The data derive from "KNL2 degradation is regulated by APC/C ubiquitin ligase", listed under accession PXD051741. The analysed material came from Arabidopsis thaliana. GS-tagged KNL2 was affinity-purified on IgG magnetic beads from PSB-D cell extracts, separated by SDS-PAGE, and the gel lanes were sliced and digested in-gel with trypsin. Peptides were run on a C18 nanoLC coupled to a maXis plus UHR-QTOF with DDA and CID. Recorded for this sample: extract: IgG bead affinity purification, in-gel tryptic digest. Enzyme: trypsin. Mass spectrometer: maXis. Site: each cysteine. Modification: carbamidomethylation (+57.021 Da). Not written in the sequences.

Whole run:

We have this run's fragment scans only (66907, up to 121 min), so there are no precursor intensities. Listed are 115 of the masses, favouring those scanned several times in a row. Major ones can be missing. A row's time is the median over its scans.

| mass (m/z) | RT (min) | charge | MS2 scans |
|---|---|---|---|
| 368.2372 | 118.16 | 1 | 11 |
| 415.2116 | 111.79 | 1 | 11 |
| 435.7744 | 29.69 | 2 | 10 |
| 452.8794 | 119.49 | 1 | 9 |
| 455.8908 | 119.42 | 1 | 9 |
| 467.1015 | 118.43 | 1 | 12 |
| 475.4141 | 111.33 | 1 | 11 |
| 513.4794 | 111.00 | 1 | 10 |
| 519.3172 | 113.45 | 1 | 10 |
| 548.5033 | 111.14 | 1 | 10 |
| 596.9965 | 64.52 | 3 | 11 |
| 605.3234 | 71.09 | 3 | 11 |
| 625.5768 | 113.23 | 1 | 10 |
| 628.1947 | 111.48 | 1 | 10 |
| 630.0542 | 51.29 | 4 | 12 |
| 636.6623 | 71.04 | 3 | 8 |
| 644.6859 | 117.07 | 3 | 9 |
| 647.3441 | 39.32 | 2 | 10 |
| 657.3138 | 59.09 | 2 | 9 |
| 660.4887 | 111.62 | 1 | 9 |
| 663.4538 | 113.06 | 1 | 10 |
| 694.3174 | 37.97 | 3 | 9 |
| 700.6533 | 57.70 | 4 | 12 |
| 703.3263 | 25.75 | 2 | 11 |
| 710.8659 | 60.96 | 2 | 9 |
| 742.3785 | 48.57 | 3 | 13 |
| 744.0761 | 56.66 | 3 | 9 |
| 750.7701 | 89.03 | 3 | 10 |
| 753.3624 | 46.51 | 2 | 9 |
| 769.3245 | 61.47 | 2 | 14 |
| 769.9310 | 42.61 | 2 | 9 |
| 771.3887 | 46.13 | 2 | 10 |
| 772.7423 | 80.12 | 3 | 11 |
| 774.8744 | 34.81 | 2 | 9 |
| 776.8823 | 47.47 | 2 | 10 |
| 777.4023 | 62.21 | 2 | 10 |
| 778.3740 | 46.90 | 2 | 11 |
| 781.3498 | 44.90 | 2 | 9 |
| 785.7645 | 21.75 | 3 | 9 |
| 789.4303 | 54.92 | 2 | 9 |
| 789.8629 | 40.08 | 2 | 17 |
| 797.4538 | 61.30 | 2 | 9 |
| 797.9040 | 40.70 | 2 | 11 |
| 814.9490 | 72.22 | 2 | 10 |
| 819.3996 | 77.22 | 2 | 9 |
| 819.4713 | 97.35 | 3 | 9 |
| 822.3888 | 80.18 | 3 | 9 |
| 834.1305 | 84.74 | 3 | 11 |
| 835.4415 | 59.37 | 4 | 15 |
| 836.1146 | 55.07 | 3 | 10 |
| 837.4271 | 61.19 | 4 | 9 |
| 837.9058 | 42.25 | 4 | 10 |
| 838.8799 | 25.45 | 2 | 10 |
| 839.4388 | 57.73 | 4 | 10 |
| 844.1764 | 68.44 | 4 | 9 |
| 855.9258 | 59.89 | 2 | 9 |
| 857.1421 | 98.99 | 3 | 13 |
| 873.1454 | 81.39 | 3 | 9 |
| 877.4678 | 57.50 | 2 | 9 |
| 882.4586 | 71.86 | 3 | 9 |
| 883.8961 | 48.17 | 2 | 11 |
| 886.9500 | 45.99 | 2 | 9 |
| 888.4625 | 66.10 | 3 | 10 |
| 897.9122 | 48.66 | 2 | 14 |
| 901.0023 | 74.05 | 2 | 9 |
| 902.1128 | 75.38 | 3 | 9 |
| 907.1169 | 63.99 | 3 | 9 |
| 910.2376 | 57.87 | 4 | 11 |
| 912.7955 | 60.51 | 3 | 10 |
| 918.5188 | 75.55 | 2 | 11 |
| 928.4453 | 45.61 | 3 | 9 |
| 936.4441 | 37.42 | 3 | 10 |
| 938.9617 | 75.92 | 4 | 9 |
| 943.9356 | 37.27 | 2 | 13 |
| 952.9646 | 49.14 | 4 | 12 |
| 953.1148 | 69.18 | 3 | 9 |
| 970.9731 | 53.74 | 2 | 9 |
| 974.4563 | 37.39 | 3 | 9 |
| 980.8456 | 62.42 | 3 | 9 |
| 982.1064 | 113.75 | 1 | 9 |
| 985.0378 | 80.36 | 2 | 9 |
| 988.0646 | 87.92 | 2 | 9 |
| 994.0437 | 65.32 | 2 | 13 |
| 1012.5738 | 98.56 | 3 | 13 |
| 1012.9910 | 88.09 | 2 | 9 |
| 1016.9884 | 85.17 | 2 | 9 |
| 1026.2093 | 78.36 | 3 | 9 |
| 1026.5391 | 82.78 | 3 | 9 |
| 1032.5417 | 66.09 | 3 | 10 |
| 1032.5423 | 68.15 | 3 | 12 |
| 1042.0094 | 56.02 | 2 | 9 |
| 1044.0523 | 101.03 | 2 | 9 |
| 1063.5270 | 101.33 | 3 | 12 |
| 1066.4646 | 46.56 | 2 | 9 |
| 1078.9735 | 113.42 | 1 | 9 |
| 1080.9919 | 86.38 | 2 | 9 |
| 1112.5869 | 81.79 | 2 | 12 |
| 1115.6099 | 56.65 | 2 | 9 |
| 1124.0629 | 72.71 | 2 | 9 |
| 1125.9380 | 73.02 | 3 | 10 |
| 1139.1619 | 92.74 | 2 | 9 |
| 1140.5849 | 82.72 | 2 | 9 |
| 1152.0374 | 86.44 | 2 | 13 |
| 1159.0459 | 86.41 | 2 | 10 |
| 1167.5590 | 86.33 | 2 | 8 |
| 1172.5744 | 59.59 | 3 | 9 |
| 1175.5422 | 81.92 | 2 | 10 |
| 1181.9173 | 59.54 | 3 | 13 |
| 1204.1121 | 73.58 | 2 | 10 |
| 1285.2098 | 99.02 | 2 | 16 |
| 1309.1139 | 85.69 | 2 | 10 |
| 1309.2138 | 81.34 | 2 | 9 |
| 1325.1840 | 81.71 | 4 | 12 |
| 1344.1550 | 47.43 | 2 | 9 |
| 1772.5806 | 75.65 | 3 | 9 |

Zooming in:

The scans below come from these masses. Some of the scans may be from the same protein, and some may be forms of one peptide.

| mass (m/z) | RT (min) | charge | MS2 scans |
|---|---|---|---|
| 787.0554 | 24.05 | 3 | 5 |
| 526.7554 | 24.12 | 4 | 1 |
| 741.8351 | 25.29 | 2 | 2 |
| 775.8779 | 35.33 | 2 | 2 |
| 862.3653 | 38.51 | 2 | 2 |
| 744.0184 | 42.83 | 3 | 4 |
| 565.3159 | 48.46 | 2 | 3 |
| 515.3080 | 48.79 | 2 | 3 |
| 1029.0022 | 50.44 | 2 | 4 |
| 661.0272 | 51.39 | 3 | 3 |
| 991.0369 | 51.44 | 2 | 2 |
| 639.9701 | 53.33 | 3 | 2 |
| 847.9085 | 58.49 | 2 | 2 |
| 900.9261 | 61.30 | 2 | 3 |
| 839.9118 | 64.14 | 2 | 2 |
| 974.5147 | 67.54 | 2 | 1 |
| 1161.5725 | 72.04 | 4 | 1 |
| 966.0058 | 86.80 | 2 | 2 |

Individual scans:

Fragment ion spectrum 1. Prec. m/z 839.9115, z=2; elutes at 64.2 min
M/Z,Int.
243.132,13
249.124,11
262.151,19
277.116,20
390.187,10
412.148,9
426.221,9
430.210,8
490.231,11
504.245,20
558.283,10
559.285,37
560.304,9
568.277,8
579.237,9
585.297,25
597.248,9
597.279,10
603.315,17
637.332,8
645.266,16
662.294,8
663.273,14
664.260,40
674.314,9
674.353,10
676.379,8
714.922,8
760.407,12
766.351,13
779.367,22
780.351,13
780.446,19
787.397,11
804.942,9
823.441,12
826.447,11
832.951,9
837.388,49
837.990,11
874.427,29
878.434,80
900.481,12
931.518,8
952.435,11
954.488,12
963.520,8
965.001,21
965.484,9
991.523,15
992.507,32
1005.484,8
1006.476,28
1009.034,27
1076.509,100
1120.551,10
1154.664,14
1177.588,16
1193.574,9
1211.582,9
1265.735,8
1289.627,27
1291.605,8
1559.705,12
Suggested sequence: EFLNVAMSIDPEWK [0.50]; or EFINVAMSIDPEWK [0.50]
The I/L forms fit the peaks equally well.
Protein: Asparagine synthetase [glutamine-hydrolyzing] 3 (ASN3, Q9LFU1) (or a close relative)
Explained peaks under the best match: 249.124 -> a2, 277.116 -> b2, 504.245 -> b4, 559.285 -> y4, 585.297 -> b5-H2O, 603.315 -> b5, 674.314 -> y5, 674.353 -> b6, 787.397 -> y6, 874.427 -> y7, 1005.484 -> y8, 1076.509 -> y9, 1120.551 -> b10, 1289.627 -> y11

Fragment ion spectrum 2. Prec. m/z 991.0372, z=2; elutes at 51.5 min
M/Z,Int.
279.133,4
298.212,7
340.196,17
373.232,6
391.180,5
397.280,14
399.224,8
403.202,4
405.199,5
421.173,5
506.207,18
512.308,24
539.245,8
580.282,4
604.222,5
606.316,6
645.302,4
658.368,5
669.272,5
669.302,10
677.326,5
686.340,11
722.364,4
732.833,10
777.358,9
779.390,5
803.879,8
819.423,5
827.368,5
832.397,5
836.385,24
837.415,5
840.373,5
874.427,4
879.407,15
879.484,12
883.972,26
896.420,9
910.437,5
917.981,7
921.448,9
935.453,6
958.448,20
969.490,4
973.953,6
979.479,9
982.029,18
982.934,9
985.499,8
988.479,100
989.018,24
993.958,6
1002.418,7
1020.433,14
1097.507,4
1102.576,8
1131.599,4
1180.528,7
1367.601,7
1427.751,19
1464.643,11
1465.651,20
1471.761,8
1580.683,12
Suggested sequence: ITPNKPIDGPLDDLTIMK [0.60]
Protein: Uncharacterized protein At2g30880 (At2g30880, O80853), if the peptide is right
Explained peaks: 879.484 -> b8, 883.972 -> y16(2+), 917.981 -> b17(2+), 982.029 -> prec-H2O(2+), 1102.576 -> y10, 1427.751 -> y13, 1471.761 -> b14-H2O

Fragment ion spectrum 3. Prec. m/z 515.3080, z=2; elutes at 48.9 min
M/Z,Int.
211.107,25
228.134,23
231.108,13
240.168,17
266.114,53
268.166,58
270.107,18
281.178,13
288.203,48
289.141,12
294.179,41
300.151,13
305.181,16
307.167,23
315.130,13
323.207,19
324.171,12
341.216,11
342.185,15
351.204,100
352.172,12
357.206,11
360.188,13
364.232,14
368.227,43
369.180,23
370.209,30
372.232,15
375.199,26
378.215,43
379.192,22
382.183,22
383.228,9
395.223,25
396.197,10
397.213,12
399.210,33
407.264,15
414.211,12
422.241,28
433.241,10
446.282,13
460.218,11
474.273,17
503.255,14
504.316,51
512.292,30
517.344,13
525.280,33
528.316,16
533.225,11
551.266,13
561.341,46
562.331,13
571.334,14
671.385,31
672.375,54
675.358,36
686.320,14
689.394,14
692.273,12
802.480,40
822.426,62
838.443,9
Suggested sequence: NLLQGPLFK [0.99]
Protein: Uncharacterized protein At2g30880 (At2g30880, O80853)
Explained peaks: 211.107 -> b2-NH3, 228.134 -> b2, 268.166 -> int(GPL), 281.178 -> y5(2+), 294.179 -> y2, 323.207 -> b3-H2O, 341.216 -> b3, 407.264 -> y3, 504.316 -> y4, 561.341 -> y5, 672.375 -> y6-NH3, 689.394 -> y6, 802.480 -> y7

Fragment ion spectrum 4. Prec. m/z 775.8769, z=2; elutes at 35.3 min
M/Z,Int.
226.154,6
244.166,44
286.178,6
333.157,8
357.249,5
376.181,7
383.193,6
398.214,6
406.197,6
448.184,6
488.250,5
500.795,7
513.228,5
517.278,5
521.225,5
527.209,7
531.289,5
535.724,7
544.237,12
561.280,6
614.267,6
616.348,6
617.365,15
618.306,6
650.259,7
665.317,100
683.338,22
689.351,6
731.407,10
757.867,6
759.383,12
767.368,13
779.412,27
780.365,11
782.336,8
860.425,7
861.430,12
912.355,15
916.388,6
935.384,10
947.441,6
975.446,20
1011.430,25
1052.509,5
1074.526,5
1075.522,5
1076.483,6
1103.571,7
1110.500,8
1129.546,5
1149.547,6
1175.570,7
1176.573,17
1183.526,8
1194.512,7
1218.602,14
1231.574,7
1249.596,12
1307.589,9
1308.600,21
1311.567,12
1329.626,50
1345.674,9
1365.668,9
Suggested sequence: NAFDDEKNPYLPK [0.99]
Protein: Asparagine synthetase [glutamine-hydrolyzing] 3 (ASN3, Q9LFU1)
Explained peaks: 226.154 -> y2-H2O, 244.166 -> y2, 333.157 -> b3, 357.249 -> y3, 448.184 -> b4, 488.250 -> int(NPYL), 617.365 -> y5, 683.338 -> y11(2+), 731.407 -> y6, 767.368 -> prec-NH3(2+), 916.388 -> b8-H2O, 1103.571 -> y9, 1194.512 -> b10, 1218.602 -> y10, 1307.589 -> b11, 1365.668 -> y11

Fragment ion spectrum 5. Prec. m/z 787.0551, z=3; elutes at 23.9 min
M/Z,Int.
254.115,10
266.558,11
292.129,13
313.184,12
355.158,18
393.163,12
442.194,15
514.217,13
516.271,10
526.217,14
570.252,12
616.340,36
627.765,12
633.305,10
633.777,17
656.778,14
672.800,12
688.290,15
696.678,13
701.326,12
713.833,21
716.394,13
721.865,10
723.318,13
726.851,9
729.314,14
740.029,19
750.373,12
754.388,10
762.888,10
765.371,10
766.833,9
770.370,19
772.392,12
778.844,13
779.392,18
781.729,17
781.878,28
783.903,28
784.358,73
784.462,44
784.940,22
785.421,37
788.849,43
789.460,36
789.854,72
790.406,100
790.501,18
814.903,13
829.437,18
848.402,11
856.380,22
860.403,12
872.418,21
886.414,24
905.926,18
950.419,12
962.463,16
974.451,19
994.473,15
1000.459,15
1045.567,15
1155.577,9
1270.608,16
Suggested sequence: AALGVHVSAYGEDKTEDSRPEK [0.90]
Protein: Asparagine synthetase [glutamine-hydrolyzing] 3 (ASN3, Q9LFU1)
Explained peaks: 313.184 -> b4, 616.340 -> y5, 750.373 -> b15(2+), 814.903 -> b16(2+), 856.380 -> y15(2+), 860.403 -> y7, 872.418 -> b17(2+), 905.926 -> y16(2+), 974.451 -> y17(2+), 1155.577 -> b12, 1270.608 -> b13

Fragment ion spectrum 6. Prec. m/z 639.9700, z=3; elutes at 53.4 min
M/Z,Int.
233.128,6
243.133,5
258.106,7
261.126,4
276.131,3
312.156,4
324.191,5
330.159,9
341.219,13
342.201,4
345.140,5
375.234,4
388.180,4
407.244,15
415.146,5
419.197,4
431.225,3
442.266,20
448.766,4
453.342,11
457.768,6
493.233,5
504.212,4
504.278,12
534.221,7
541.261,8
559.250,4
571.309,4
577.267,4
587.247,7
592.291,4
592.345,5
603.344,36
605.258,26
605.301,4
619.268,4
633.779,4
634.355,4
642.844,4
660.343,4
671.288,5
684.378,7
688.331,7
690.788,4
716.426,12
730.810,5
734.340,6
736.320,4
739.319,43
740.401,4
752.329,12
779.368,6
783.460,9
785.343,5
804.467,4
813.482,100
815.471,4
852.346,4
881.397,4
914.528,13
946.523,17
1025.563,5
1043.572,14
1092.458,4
Suggested sequence: EIVVPDSDFHNFDLDR [0.90]
Protein: J domain-containing protein (AXX17_At5g52090, A0A178UPU4)
Explained peaks: 243.133 -> b2, 324.191 -> b3-H2O, 342.201 -> b3, 690.788 -> y11(2+), 730.810 -> y12-NH3(2+), 739.319 -> y12(2+), 779.368 -> y6

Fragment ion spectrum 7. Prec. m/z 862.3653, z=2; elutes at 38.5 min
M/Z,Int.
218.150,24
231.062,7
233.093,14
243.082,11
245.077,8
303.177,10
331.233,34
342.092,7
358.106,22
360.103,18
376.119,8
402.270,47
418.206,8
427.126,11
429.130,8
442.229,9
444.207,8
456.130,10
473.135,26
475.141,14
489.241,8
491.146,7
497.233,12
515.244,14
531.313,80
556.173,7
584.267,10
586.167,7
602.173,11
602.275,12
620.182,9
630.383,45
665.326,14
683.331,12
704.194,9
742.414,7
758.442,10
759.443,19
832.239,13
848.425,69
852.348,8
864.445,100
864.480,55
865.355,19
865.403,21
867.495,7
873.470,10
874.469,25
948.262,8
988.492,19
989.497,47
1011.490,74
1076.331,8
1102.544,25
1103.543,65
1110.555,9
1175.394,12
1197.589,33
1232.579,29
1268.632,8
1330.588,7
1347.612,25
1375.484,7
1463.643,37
Suggested sequence: not identified
Some peaks fit a peptide that may have been co-isolated: EMDDENDDQVEALAK/2 at m/z 861.36, with 218.150 -> y2, 331.233 -> y3, 376.119 -> b3, 402.270 -> y4, 491.146 -> b4, 531.313 -> y5, 630.383 -> y6, 758.442 -> y7, 873.470 -> y8, 988.492 -> y9, 1102.544 -> y10

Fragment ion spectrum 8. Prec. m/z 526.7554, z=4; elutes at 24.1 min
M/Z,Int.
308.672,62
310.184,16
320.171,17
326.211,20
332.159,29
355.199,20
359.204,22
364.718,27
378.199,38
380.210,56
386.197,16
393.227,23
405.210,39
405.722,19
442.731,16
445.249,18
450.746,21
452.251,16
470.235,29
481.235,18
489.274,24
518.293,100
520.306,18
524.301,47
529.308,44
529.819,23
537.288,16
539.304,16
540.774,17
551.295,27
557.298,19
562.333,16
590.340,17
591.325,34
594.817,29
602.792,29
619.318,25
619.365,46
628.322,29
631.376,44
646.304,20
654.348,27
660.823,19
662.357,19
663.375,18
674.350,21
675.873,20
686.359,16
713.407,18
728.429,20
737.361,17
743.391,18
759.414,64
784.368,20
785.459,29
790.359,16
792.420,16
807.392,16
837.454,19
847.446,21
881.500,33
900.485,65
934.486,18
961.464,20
Suggested sequence: GVHVSAYGEDKTEDSRPEK [0.45]
Protein: Asparagine synthetase [glutamine-hydrolyzing] 3 (ASN3, Q9LFU1), if the peptide is right
Explained peaks: 308.672 -> y5(2+), 355.199 -> y3-H2O, 386.197 -> b8(2+), 393.227 -> b4, 481.235 -> y8(2+), 529.308 -> y4, 551.295 -> b6, 602.792 -> y10(2+), 961.464 -> y8

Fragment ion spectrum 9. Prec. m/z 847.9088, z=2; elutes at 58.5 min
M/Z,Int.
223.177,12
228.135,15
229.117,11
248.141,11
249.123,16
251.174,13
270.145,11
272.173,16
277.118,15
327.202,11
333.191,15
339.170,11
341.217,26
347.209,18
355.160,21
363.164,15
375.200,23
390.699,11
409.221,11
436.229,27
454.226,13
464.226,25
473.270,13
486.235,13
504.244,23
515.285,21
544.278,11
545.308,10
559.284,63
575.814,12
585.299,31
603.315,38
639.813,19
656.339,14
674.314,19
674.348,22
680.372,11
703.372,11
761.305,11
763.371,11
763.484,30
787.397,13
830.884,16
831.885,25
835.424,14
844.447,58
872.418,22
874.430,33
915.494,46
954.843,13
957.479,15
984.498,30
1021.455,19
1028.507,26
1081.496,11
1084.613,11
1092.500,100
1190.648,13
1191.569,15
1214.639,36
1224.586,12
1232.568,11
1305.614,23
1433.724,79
Suggested sequence: EFLNVAM(+15.99)SIDPEWK [0.50]; or EFINVAM(+15.99)SIDPEWK [0.50]
The I/L forms fit the peaks equally well.
Protein: Asparagine synthetase [glutamine-hydrolyzing] 3 (ASN3, Q9LFU1) (or a close relative)
Explained peaks under the best match: 249.123 -> a2, 277.118 -> b2, 327.202 -> int(LNV), 333.191 -> y2, 375.200 -> int(FLN), 486.235 -> b4-H2O, 504.244 -> b4, 559.284 -> y4, 585.299 -> b5-H2O, 603.315 -> b5, 656.339 -> b6-H2O, 674.314 -> y5, 674.348 -> b6, 787.397 -> y6, 874.430 -> y7, 1021.455 -> y8, 1028.507 -> y9-CH4SO, 1092.500 -> y9, 1191.569 -> y10, 1305.614 -> y11

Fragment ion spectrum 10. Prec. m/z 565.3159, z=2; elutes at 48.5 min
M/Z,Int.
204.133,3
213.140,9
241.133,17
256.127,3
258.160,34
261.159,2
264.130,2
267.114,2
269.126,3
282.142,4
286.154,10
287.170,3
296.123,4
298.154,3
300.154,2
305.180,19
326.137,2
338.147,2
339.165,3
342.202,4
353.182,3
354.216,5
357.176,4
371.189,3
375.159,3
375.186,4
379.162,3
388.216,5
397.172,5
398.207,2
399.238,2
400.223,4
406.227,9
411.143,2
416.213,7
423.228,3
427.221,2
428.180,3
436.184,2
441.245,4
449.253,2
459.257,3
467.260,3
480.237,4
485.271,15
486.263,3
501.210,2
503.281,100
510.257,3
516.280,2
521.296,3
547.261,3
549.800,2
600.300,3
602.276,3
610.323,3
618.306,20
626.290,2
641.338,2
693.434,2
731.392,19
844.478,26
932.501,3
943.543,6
Suggested sequence: WVILDPTTGK [0.99]
Protein: Uncharacterized protein At2g30880 (At2g30880, O80853)
Explained peaks: 204.133 -> y2, 258.160 -> a2, 282.142 -> int(PTT-H2O), 286.154 -> b2, 287.170 -> y3-H2O, 300.154 -> int(PTT), 305.180 -> y3, 342.202 -> int(ILD), 357.176 -> int(PTTG), 388.216 -> y4-H2O, 399.238 -> b3, 406.227 -> y4, 485.271 -> y5-H2O, 503.281 -> y5, 600.300 -> y6-H2O, 618.306 -> y6, 731.392 -> y7, 844.478 -> y8, 943.543 -> y9

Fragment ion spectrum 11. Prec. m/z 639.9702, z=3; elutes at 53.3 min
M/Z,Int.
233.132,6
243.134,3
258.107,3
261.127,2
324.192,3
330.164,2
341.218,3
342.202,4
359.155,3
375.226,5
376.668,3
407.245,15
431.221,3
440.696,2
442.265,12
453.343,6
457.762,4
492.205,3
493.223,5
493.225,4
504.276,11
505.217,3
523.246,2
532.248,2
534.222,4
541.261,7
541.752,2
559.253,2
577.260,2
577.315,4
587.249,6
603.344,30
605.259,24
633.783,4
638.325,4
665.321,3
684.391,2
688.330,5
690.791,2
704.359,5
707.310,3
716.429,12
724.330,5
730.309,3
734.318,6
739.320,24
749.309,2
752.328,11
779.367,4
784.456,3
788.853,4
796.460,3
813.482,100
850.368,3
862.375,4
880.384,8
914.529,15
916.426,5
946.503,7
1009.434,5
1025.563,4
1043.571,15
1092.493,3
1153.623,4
The same precursor as scan 6 and at about the same time. The peaks in common include that scan's b2, b3, y6, y11(2+) and y12(2+).
Suggested sequence: EIVVPDSDFHNFDLDR [0.90]
Protein: J domain-containing protein (AXX17_At5g52090, A0A178UPU4)
Explained peaks: 243.134 -> b2, 324.192 -> b3-H2O, 342.202 -> b3, 523.246 -> y8-H2O(2+), 532.248 -> y8(2+), 665.321 -> y5, 690.791 -> y11(2+), 730.309 -> y12-H2O(2+), 739.320 -> y12(2+), 779.367 -> y6, 788.853 -> y13(2+), 916.426 -> y7

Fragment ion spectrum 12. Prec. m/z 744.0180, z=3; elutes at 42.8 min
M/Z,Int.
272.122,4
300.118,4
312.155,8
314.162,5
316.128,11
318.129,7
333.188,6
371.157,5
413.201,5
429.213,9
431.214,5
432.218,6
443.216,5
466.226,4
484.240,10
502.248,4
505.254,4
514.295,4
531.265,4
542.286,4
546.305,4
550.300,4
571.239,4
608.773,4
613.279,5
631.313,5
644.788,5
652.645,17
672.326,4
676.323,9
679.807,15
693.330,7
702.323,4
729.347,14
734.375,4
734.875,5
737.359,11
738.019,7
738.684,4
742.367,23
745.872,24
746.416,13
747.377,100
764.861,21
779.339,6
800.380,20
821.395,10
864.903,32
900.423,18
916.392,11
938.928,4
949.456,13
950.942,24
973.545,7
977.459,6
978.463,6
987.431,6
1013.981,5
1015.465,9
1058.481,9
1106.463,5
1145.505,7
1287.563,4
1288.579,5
Suggested sequence: LSETAEAAVAAASAAHTMDEQR [0.99]
Protein: Uncharacterized protein At2g30880 (At2g30880, O80853)
Explained peaks: 272.122 -> int(AEA), 300.118 -> int(SET-H2O), 312.155 -> b3-H2O, 318.129 -> int(SET), 413.201 -> b4-H2O, 431.214 -> b4, 432.218 -> y3, 484.240 -> b5-H2O, 502.248 -> b5, 608.773 -> y11(2+), 613.279 -> b6-H2O, 679.807 -> y13(2+), 702.323 -> b7, 729.347 -> y14(2+), 738.019 -> prec-H2O(3+), 764.861 -> y15(2+), 779.339 -> y6, 800.380 -> y16(2+), 864.903 -> y17(2+), 900.423 -> y18(2+), 916.392 -> y7, 950.942 -> y19(2+), 987.431 -> y8, 1015.465 -> y20(2+), 1058.481 -> y9, 1145.505 -> y10, 1287.563 -> y12

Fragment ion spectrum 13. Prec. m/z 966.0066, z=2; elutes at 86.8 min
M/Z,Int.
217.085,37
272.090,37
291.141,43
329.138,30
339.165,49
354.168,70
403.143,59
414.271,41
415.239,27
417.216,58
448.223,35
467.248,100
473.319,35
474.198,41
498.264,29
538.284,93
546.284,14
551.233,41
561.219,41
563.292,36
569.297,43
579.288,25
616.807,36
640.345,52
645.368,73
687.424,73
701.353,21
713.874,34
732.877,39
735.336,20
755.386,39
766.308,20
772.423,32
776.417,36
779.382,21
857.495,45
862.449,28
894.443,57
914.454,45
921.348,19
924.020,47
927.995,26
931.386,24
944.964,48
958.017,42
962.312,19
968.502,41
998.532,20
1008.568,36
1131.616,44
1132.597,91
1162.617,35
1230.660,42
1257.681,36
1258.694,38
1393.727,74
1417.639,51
Suggested sequence: (-17.03)-QELLAYVNMLQTQLQR [0.90]
Protein: Uncharacterized protein At2g30880 (At2g30880, O80853)
Explained peaks: 354.168 -> b3, 467.248 -> b4, 538.284 -> b5, 645.368 -> y5, 701.353 -> b6, 732.877 -> y12(2+), 914.454 -> b8, 1131.616 -> y9, 1230.660 -> y10, 1393.727 -> y11

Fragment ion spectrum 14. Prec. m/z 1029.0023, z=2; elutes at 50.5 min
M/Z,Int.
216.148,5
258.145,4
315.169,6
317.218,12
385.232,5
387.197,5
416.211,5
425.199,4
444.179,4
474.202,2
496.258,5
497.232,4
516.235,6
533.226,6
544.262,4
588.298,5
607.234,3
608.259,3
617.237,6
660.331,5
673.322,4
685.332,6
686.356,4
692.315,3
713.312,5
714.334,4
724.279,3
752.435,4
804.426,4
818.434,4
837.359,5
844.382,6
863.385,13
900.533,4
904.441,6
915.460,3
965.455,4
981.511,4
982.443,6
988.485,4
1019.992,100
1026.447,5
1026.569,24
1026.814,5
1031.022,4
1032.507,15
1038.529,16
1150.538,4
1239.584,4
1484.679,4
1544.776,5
Suggested sequence: QKEQFSDGVGYSWIDGLK [0.90]
Protein: Asparagine synthetase [glutamine-hydrolyzing] 3 (ASN3, Q9LFU1) (or a close relative)
Explained peaks: 258.145 -> int(KE), 317.218 -> y3, 496.258 -> b4-H2O, 497.232 -> b4-NH3, 818.434 -> y7, 863.385 -> b7, 981.511 -> y8, 1019.992 -> prec-H2O(2+), 1038.529 -> y9, 1239.584 -> b11

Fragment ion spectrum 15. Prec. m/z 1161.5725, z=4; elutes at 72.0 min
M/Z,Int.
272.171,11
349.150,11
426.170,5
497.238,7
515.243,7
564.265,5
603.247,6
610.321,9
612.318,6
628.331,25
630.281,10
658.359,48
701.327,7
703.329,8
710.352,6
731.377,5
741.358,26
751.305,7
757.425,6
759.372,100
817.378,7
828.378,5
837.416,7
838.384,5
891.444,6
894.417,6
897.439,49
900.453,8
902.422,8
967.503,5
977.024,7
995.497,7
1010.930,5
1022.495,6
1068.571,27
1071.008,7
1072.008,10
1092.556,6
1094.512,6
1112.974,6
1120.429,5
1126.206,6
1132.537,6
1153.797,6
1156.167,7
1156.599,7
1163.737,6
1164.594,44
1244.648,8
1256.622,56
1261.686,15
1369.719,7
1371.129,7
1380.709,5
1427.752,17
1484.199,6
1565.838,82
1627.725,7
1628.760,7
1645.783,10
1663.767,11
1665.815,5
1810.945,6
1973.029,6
Suggested sequence: unidentified

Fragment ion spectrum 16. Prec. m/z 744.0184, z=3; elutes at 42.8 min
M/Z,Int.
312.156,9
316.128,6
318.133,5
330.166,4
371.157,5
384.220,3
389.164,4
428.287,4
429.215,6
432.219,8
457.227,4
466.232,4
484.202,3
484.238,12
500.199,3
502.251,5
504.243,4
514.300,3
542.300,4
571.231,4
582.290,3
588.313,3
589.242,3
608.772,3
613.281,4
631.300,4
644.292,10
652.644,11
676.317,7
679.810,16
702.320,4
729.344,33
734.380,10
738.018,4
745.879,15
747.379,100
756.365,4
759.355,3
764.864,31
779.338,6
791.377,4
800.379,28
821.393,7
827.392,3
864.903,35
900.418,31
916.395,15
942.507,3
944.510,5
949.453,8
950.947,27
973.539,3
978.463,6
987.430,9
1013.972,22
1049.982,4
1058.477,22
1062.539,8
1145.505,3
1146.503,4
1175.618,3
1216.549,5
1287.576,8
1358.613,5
Same precursor as scan 12 and at about the same time. Recurring here: that scan's y12, y13(2+), y14(2+), y15(2+), y16(2+), y17(2+), y18(2+) and y19(2+).
Suggested sequence: LSETAEAAVAAASAAHTMDEQR [0.99]
Protein: Uncharacterized protein At2g30880 (At2g30880, O80853)
Explained peaks: 312.156 -> b3-H2O, 318.133 -> int(SET), 330.166 -> b3, 389.164 -> int(SETA), 432.219 -> y3, 484.238 -> b5-H2O, 502.251 -> b5, 608.772 -> y11(2+), 613.281 -> b6-H2O, 631.300 -> b6, 644.292 -> y12(2+), 679.810 -> y13(2+), 729.344 -> y14(2+), 738.018 -> prec-H2O(3+), 764.864 -> y15(2+), 779.338 -> y6, 791.377 -> y16-H2O(2+), 800.379 -> y16(2+), 864.903 -> y17(2+), 900.418 -> y18(2+), 916.395 -> y7, 950.947 -> y19(2+), 987.430 -> y8, 1049.982 -> y21-H2O(2+), 1058.477 -> y9, 1145.505 -> y10, 1146.503 -> y10 isotope, 1216.549 -> y11, 1287.576 -> y12, 1358.613 -> y13

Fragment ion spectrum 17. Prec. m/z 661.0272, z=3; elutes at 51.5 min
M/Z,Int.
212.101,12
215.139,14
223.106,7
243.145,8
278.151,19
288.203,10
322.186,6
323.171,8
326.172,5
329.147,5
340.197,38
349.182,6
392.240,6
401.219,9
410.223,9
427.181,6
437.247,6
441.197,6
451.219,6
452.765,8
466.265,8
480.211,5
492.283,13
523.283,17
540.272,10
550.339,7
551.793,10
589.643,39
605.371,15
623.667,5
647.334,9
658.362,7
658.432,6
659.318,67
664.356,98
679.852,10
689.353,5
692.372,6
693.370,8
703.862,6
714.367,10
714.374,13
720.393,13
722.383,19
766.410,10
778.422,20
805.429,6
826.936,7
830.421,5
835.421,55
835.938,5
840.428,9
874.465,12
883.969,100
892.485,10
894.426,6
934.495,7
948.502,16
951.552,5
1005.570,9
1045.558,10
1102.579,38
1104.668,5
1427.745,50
Suggested sequence: ITPNKPIDGPLDDLTIMK [0.98]
Protein: Uncharacterized protein At2g30880 (At2g30880, O80853)
Explained peaks: 212.101 -> int(PN), 215.139 -> b2, 243.145 -> int(NK), 278.151 -> y2, 326.172 -> int(PID), 340.197 -> int(PNK), 437.247 -> int(PNKP), 441.197 -> int(PLDD), 492.283 -> y4, 523.283 -> y9(2+), 551.793 -> y10(2+), 605.371 -> y5, 679.852 -> b13-H2O(2+), 714.374 -> y13(2+), 720.393 -> y6, 778.422 -> y14(2+), 826.936 -> y15-NH3(2+), 835.421 -> y7, 883.969 -> y16(2+), 934.495 -> y17(2+), 948.502 -> y8, 1045.558 -> y9, 1102.579 -> y10, 1427.745 -> y13

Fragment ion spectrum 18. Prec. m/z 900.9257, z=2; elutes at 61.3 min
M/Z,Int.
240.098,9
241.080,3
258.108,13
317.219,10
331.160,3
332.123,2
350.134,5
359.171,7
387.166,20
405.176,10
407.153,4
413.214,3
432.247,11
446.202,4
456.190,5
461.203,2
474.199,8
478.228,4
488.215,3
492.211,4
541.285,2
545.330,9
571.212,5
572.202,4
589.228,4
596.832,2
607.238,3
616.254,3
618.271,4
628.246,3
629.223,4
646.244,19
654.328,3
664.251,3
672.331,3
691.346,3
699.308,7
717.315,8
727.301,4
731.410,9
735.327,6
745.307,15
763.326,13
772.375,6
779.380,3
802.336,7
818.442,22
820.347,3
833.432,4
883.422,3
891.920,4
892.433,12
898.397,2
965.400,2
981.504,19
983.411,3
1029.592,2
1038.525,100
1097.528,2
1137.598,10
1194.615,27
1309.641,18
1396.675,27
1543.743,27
Compared with scan 14, the neutral mass is about 256.15 Da lighter. Shared peaks include scan 14's y3, y7, y8 and y9. Shifted by that mass: that scan's b7 to 607.238 (b5 here), b11 to 983.411 (b9 here).
Suggested sequence: EQFSDGVGYSWIDGLK [0.99]
Protein: Asparagine synthetase [glutamine-hydrolyzing] 3 (ASN3, Q9LFU1) (or a close relative)
Explained peaks: 240.098 -> b2-H2O, 241.080 -> b2-NH3, 258.108 -> b2, 317.219 -> y3, 332.123 -> int(FSD-H2O), 350.134 -> int(FSD), 387.166 -> b3-H2O, 405.176 -> b3, 407.153 -> int(FSDG), 432.247 -> y4, 474.199 -> b4-H2O, 492.211 -> b4, 545.330 -> y5, 589.228 -> b5-H2O, 607.238 -> b5, 646.244 -> b6-H2O, 664.251 -> b6, 731.410 -> y6, 735.327 -> a7, 763.326 -> b7, 772.375 -> y14(2+), 802.336 -> b8-H2O, 818.442 -> y7, 820.347 -> b8, 891.920 -> prec-H2O(2+), 965.400 -> b9-H2O, 981.504 -> y8, 983.411 -> b9, 1038.525 -> y9, 1137.598 -> y10, 1194.615 -> y11, 1309.641 -> y12, 1396.675 -> y13, 1543.743 -> y14

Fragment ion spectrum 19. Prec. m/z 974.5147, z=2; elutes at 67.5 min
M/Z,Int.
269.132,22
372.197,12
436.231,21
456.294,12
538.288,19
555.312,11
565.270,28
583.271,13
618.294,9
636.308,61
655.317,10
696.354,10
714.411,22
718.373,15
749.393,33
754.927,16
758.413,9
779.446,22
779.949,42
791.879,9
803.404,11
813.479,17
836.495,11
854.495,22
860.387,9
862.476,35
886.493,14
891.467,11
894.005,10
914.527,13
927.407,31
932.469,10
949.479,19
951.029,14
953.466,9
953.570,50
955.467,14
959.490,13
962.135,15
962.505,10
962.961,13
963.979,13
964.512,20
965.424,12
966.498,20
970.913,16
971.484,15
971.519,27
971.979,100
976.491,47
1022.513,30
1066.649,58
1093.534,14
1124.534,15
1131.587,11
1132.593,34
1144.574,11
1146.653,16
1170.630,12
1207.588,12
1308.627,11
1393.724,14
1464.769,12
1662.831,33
Against scan 13, this peptide measures about 17.02 Da heavier. Recurring here: that scan's y11. Moved by the same mass: scan 13's b5 to 555.312, b6 to 718.373.
Suggested sequence: QELLAYVNMLQTQLQR [0.90]
Protein: Uncharacterized protein At2g30880 (At2g30880, O80853)
Explained peaks: 538.288 -> b5-NH3, 555.312 -> b5, 718.373 -> b6, 1131.587 -> y9, 1393.724 -> y11, 1464.769 -> y12

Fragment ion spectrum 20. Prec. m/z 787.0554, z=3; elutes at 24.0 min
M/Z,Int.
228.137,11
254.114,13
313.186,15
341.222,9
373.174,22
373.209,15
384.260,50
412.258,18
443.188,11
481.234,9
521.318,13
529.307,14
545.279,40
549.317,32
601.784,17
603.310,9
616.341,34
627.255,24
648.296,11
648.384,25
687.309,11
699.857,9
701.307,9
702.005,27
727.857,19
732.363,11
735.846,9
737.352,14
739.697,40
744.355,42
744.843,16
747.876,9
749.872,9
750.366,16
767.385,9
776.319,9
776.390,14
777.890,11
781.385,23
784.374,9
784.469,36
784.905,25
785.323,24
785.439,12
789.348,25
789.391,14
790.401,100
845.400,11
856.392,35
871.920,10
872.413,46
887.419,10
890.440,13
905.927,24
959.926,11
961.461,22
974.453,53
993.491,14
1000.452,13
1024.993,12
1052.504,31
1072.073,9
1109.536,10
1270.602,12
The same precursor as scan 5 and at about the same time. Shared peaks include that scan's b4, b13, b17(2+), y5, y15(2+), y16(2+) and y17(2+).
Suggested sequence: AALGVHVSAYGEDKTEDSRPEK [0.99]
Protein: Asparagine synthetase [glutamine-hydrolyzing] 3 (ASN3, Q9LFU1)
Explained peaks: 313.186 -> b4, 373.174 -> int(EDK), 373.209 -> y3, 384.260 -> a5, 412.258 -> b5, 481.234 -> y8(2+), 521.318 -> a6, 529.307 -> y4, 545.279 -> y9(2+), 549.317 -> b6, 616.341 -> y5, 648.384 -> b7, 687.309 -> y12-NH3(2+), 699.857 -> b14(2+), 702.005 -> y19(3+), 739.697 -> y20(3+), 781.385 -> prec-NH3(3+), 856.392 -> y15(2+), 872.413 -> b17(2+), 905.927 -> y16(2+), 961.461 -> y8, 974.453 -> y17(2+), 1052.504 -> y19(2+), 1270.602 -> b13

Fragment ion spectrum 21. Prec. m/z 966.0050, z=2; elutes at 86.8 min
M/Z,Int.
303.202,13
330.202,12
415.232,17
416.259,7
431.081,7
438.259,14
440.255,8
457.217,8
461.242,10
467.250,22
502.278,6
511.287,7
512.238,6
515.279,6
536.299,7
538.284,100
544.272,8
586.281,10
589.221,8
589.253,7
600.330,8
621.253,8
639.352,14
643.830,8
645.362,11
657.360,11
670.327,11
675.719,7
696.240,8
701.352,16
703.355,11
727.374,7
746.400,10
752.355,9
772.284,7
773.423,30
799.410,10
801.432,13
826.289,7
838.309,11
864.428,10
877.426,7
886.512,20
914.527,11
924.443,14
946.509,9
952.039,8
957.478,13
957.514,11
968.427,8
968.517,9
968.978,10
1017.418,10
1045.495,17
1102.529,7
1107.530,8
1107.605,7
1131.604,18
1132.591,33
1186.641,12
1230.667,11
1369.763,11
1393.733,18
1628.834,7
Same precursor as scan 13 and at about the same time. The peaks in common include scan 13's b4, b5, b6, y5, y9, y10 and y11.
Suggested sequence: (-17.03)-QELLAYVNMLQTQLQR [0.99]
Protein: Uncharacterized protein At2g30880 (At2g30880, O80853)
Explained peaks: 416.259 -> y3, 467.250 -> b4, 538.284 -> b5, 645.362 -> y5, 701.352 -> b6, 773.423 -> y6, 886.512 -> y7, 957.478 -> prec-NH3(2+), 1045.495 -> b9, 1131.604 -> y9, 1230.667 -> y10, 1393.733 -> y11, 1628.834 -> b14

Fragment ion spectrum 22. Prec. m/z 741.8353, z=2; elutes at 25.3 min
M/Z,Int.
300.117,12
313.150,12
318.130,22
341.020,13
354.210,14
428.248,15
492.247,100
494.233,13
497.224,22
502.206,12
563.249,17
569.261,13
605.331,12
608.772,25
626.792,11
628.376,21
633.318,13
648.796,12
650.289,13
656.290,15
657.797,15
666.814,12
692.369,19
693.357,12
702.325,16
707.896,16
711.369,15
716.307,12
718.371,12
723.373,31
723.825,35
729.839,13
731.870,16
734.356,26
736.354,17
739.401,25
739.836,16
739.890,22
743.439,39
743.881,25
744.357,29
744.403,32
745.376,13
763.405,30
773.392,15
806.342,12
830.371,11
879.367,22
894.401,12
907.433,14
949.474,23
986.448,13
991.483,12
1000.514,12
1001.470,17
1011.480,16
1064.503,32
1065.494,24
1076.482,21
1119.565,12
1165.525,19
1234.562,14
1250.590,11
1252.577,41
Suggested sequence: TESTN(+0.98)GEASLPM(+15.99)TK [0.99]
Protein: Uncharacterized protein At2g30880 (At2g30880, O80853)
Explained peaks: 300.117 -> b3-H2O, 318.130 -> b3, 492.247 -> y4, 605.331 -> y5, 626.792 -> y12(2+), 692.369 -> y6, 763.405 -> y7, 949.474 -> y9, 1064.503 -> y10, 1165.525 -> y11, 1234.562 -> y12-H2O, 1252.577 -> y12

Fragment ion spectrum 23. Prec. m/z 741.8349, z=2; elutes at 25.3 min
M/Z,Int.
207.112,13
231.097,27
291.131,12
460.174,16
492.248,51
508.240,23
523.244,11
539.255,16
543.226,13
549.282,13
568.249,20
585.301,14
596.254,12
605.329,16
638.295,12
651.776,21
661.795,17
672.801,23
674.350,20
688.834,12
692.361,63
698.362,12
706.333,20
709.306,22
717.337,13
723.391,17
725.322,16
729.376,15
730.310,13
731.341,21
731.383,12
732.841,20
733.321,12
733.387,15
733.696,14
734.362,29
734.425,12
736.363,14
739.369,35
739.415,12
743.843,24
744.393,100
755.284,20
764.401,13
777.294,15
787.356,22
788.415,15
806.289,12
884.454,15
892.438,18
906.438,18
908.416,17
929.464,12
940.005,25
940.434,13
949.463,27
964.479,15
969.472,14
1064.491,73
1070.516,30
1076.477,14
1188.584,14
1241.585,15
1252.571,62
Same precursor as scan 22 and at about the same time. Recurring here: scan 22's y4, y5, y6, y9, y10 and y12.
Suggested sequence: TESTN(+0.98)GEASLPM(+15.99)TK [0.99]
Protein: Uncharacterized protein At2g30880 (At2g30880, O80853)
Explained peaks: 231.097 -> b2, 492.248 -> y4, 605.329 -> y5, 674.350 -> y6-H2O, 692.361 -> y6, 733.321 -> prec-NH3(2+), 892.438 -> y8, 949.463 -> y9, 1064.491 -> y10, 1252.571 -> y12

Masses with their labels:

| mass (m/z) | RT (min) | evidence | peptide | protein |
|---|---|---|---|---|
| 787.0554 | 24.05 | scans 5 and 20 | AALGVHVSAYGEDKTEDSRPEK | ASN3 |
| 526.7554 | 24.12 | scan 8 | GVHVSAYGEDKTEDSRPEK (only a guess) | ASN3, if the peptide is right |
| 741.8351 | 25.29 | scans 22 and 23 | TESTN(+0.98)GEASLPM(+15.99)TK | Uncharacterized protein At2g30880 (O80853) |
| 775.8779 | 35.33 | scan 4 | NAFDDEKNPYLPK | ASN3 |
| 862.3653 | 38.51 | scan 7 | unassigned | - |
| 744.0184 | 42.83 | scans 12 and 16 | LSETAEAAVAAASAAHTMDEQR | Uncharacterized protein At2g30880 (O80853) |
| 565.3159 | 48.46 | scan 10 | WVILDPTTGK | Uncharacterized protein At2g30880 (O80853) |
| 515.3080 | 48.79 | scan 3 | NLLQGPLFK | Uncharacterized protein At2g30880 (O80853) |
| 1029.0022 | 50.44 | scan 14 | QKEQFSDGVGYSWIDGLK | ASN3 (or a close relative) |
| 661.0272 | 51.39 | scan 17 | ITPNKPIDGPLDDLTIMK | Uncharacterized protein At2g30880 (O80853) |
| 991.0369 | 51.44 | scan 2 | ITPNKPIDGPLDDLTIMK (uncertain) | Uncharacterized protein At2g30880 (O80853), if the peptide is right |
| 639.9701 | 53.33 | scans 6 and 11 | EIVVPDSDFHNFDLDR | J domain-containing protein (A0A178UPU4) |
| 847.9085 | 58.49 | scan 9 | EFLNVAM(+15.99)SIDPEWK (I or L uncertain) | ASN3 (or a close relative) |
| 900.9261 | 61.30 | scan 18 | EQFSDGVGYSWIDGLK | ASN3 (or a close relative) |
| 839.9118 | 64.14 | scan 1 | EFLNVAMSIDPEWK (I or L uncertain) | ASN3 (or a close relative) |
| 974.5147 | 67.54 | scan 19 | QELLAYVNMLQTQLQR | Uncharacterized protein At2g30880 (O80853) |
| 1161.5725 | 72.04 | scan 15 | unassigned | - |
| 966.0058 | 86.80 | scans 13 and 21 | (-17.03)-QELLAYVNMLQTQLQR | Uncharacterized protein At2g30880 (O80853) |

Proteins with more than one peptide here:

- Scans 1, 4, 5, 9, 14, 18 and 20: 5 peptides of Asparagine synthetase [glutamine-hydrolyzing] 3 (ASN3, Q9LFU1). These scans cover residues 402-415, 431-443, 449-466 and 545-566 of its 578 residues. 3 of the peptides could also come from a close relative. Scan 8 may belong here too.
- Scans 3, 10, 12, 13, 16, 17, 19, 21, 22 and 23: 6 peptides of Uncharacterized protein At2g30880 (At2g30880, O80853). These scans cover residues 82-90, 102-111, 220-237, 268-289, 396-411 and 424-437 of its 534 residues. Scan 2 may belong here too.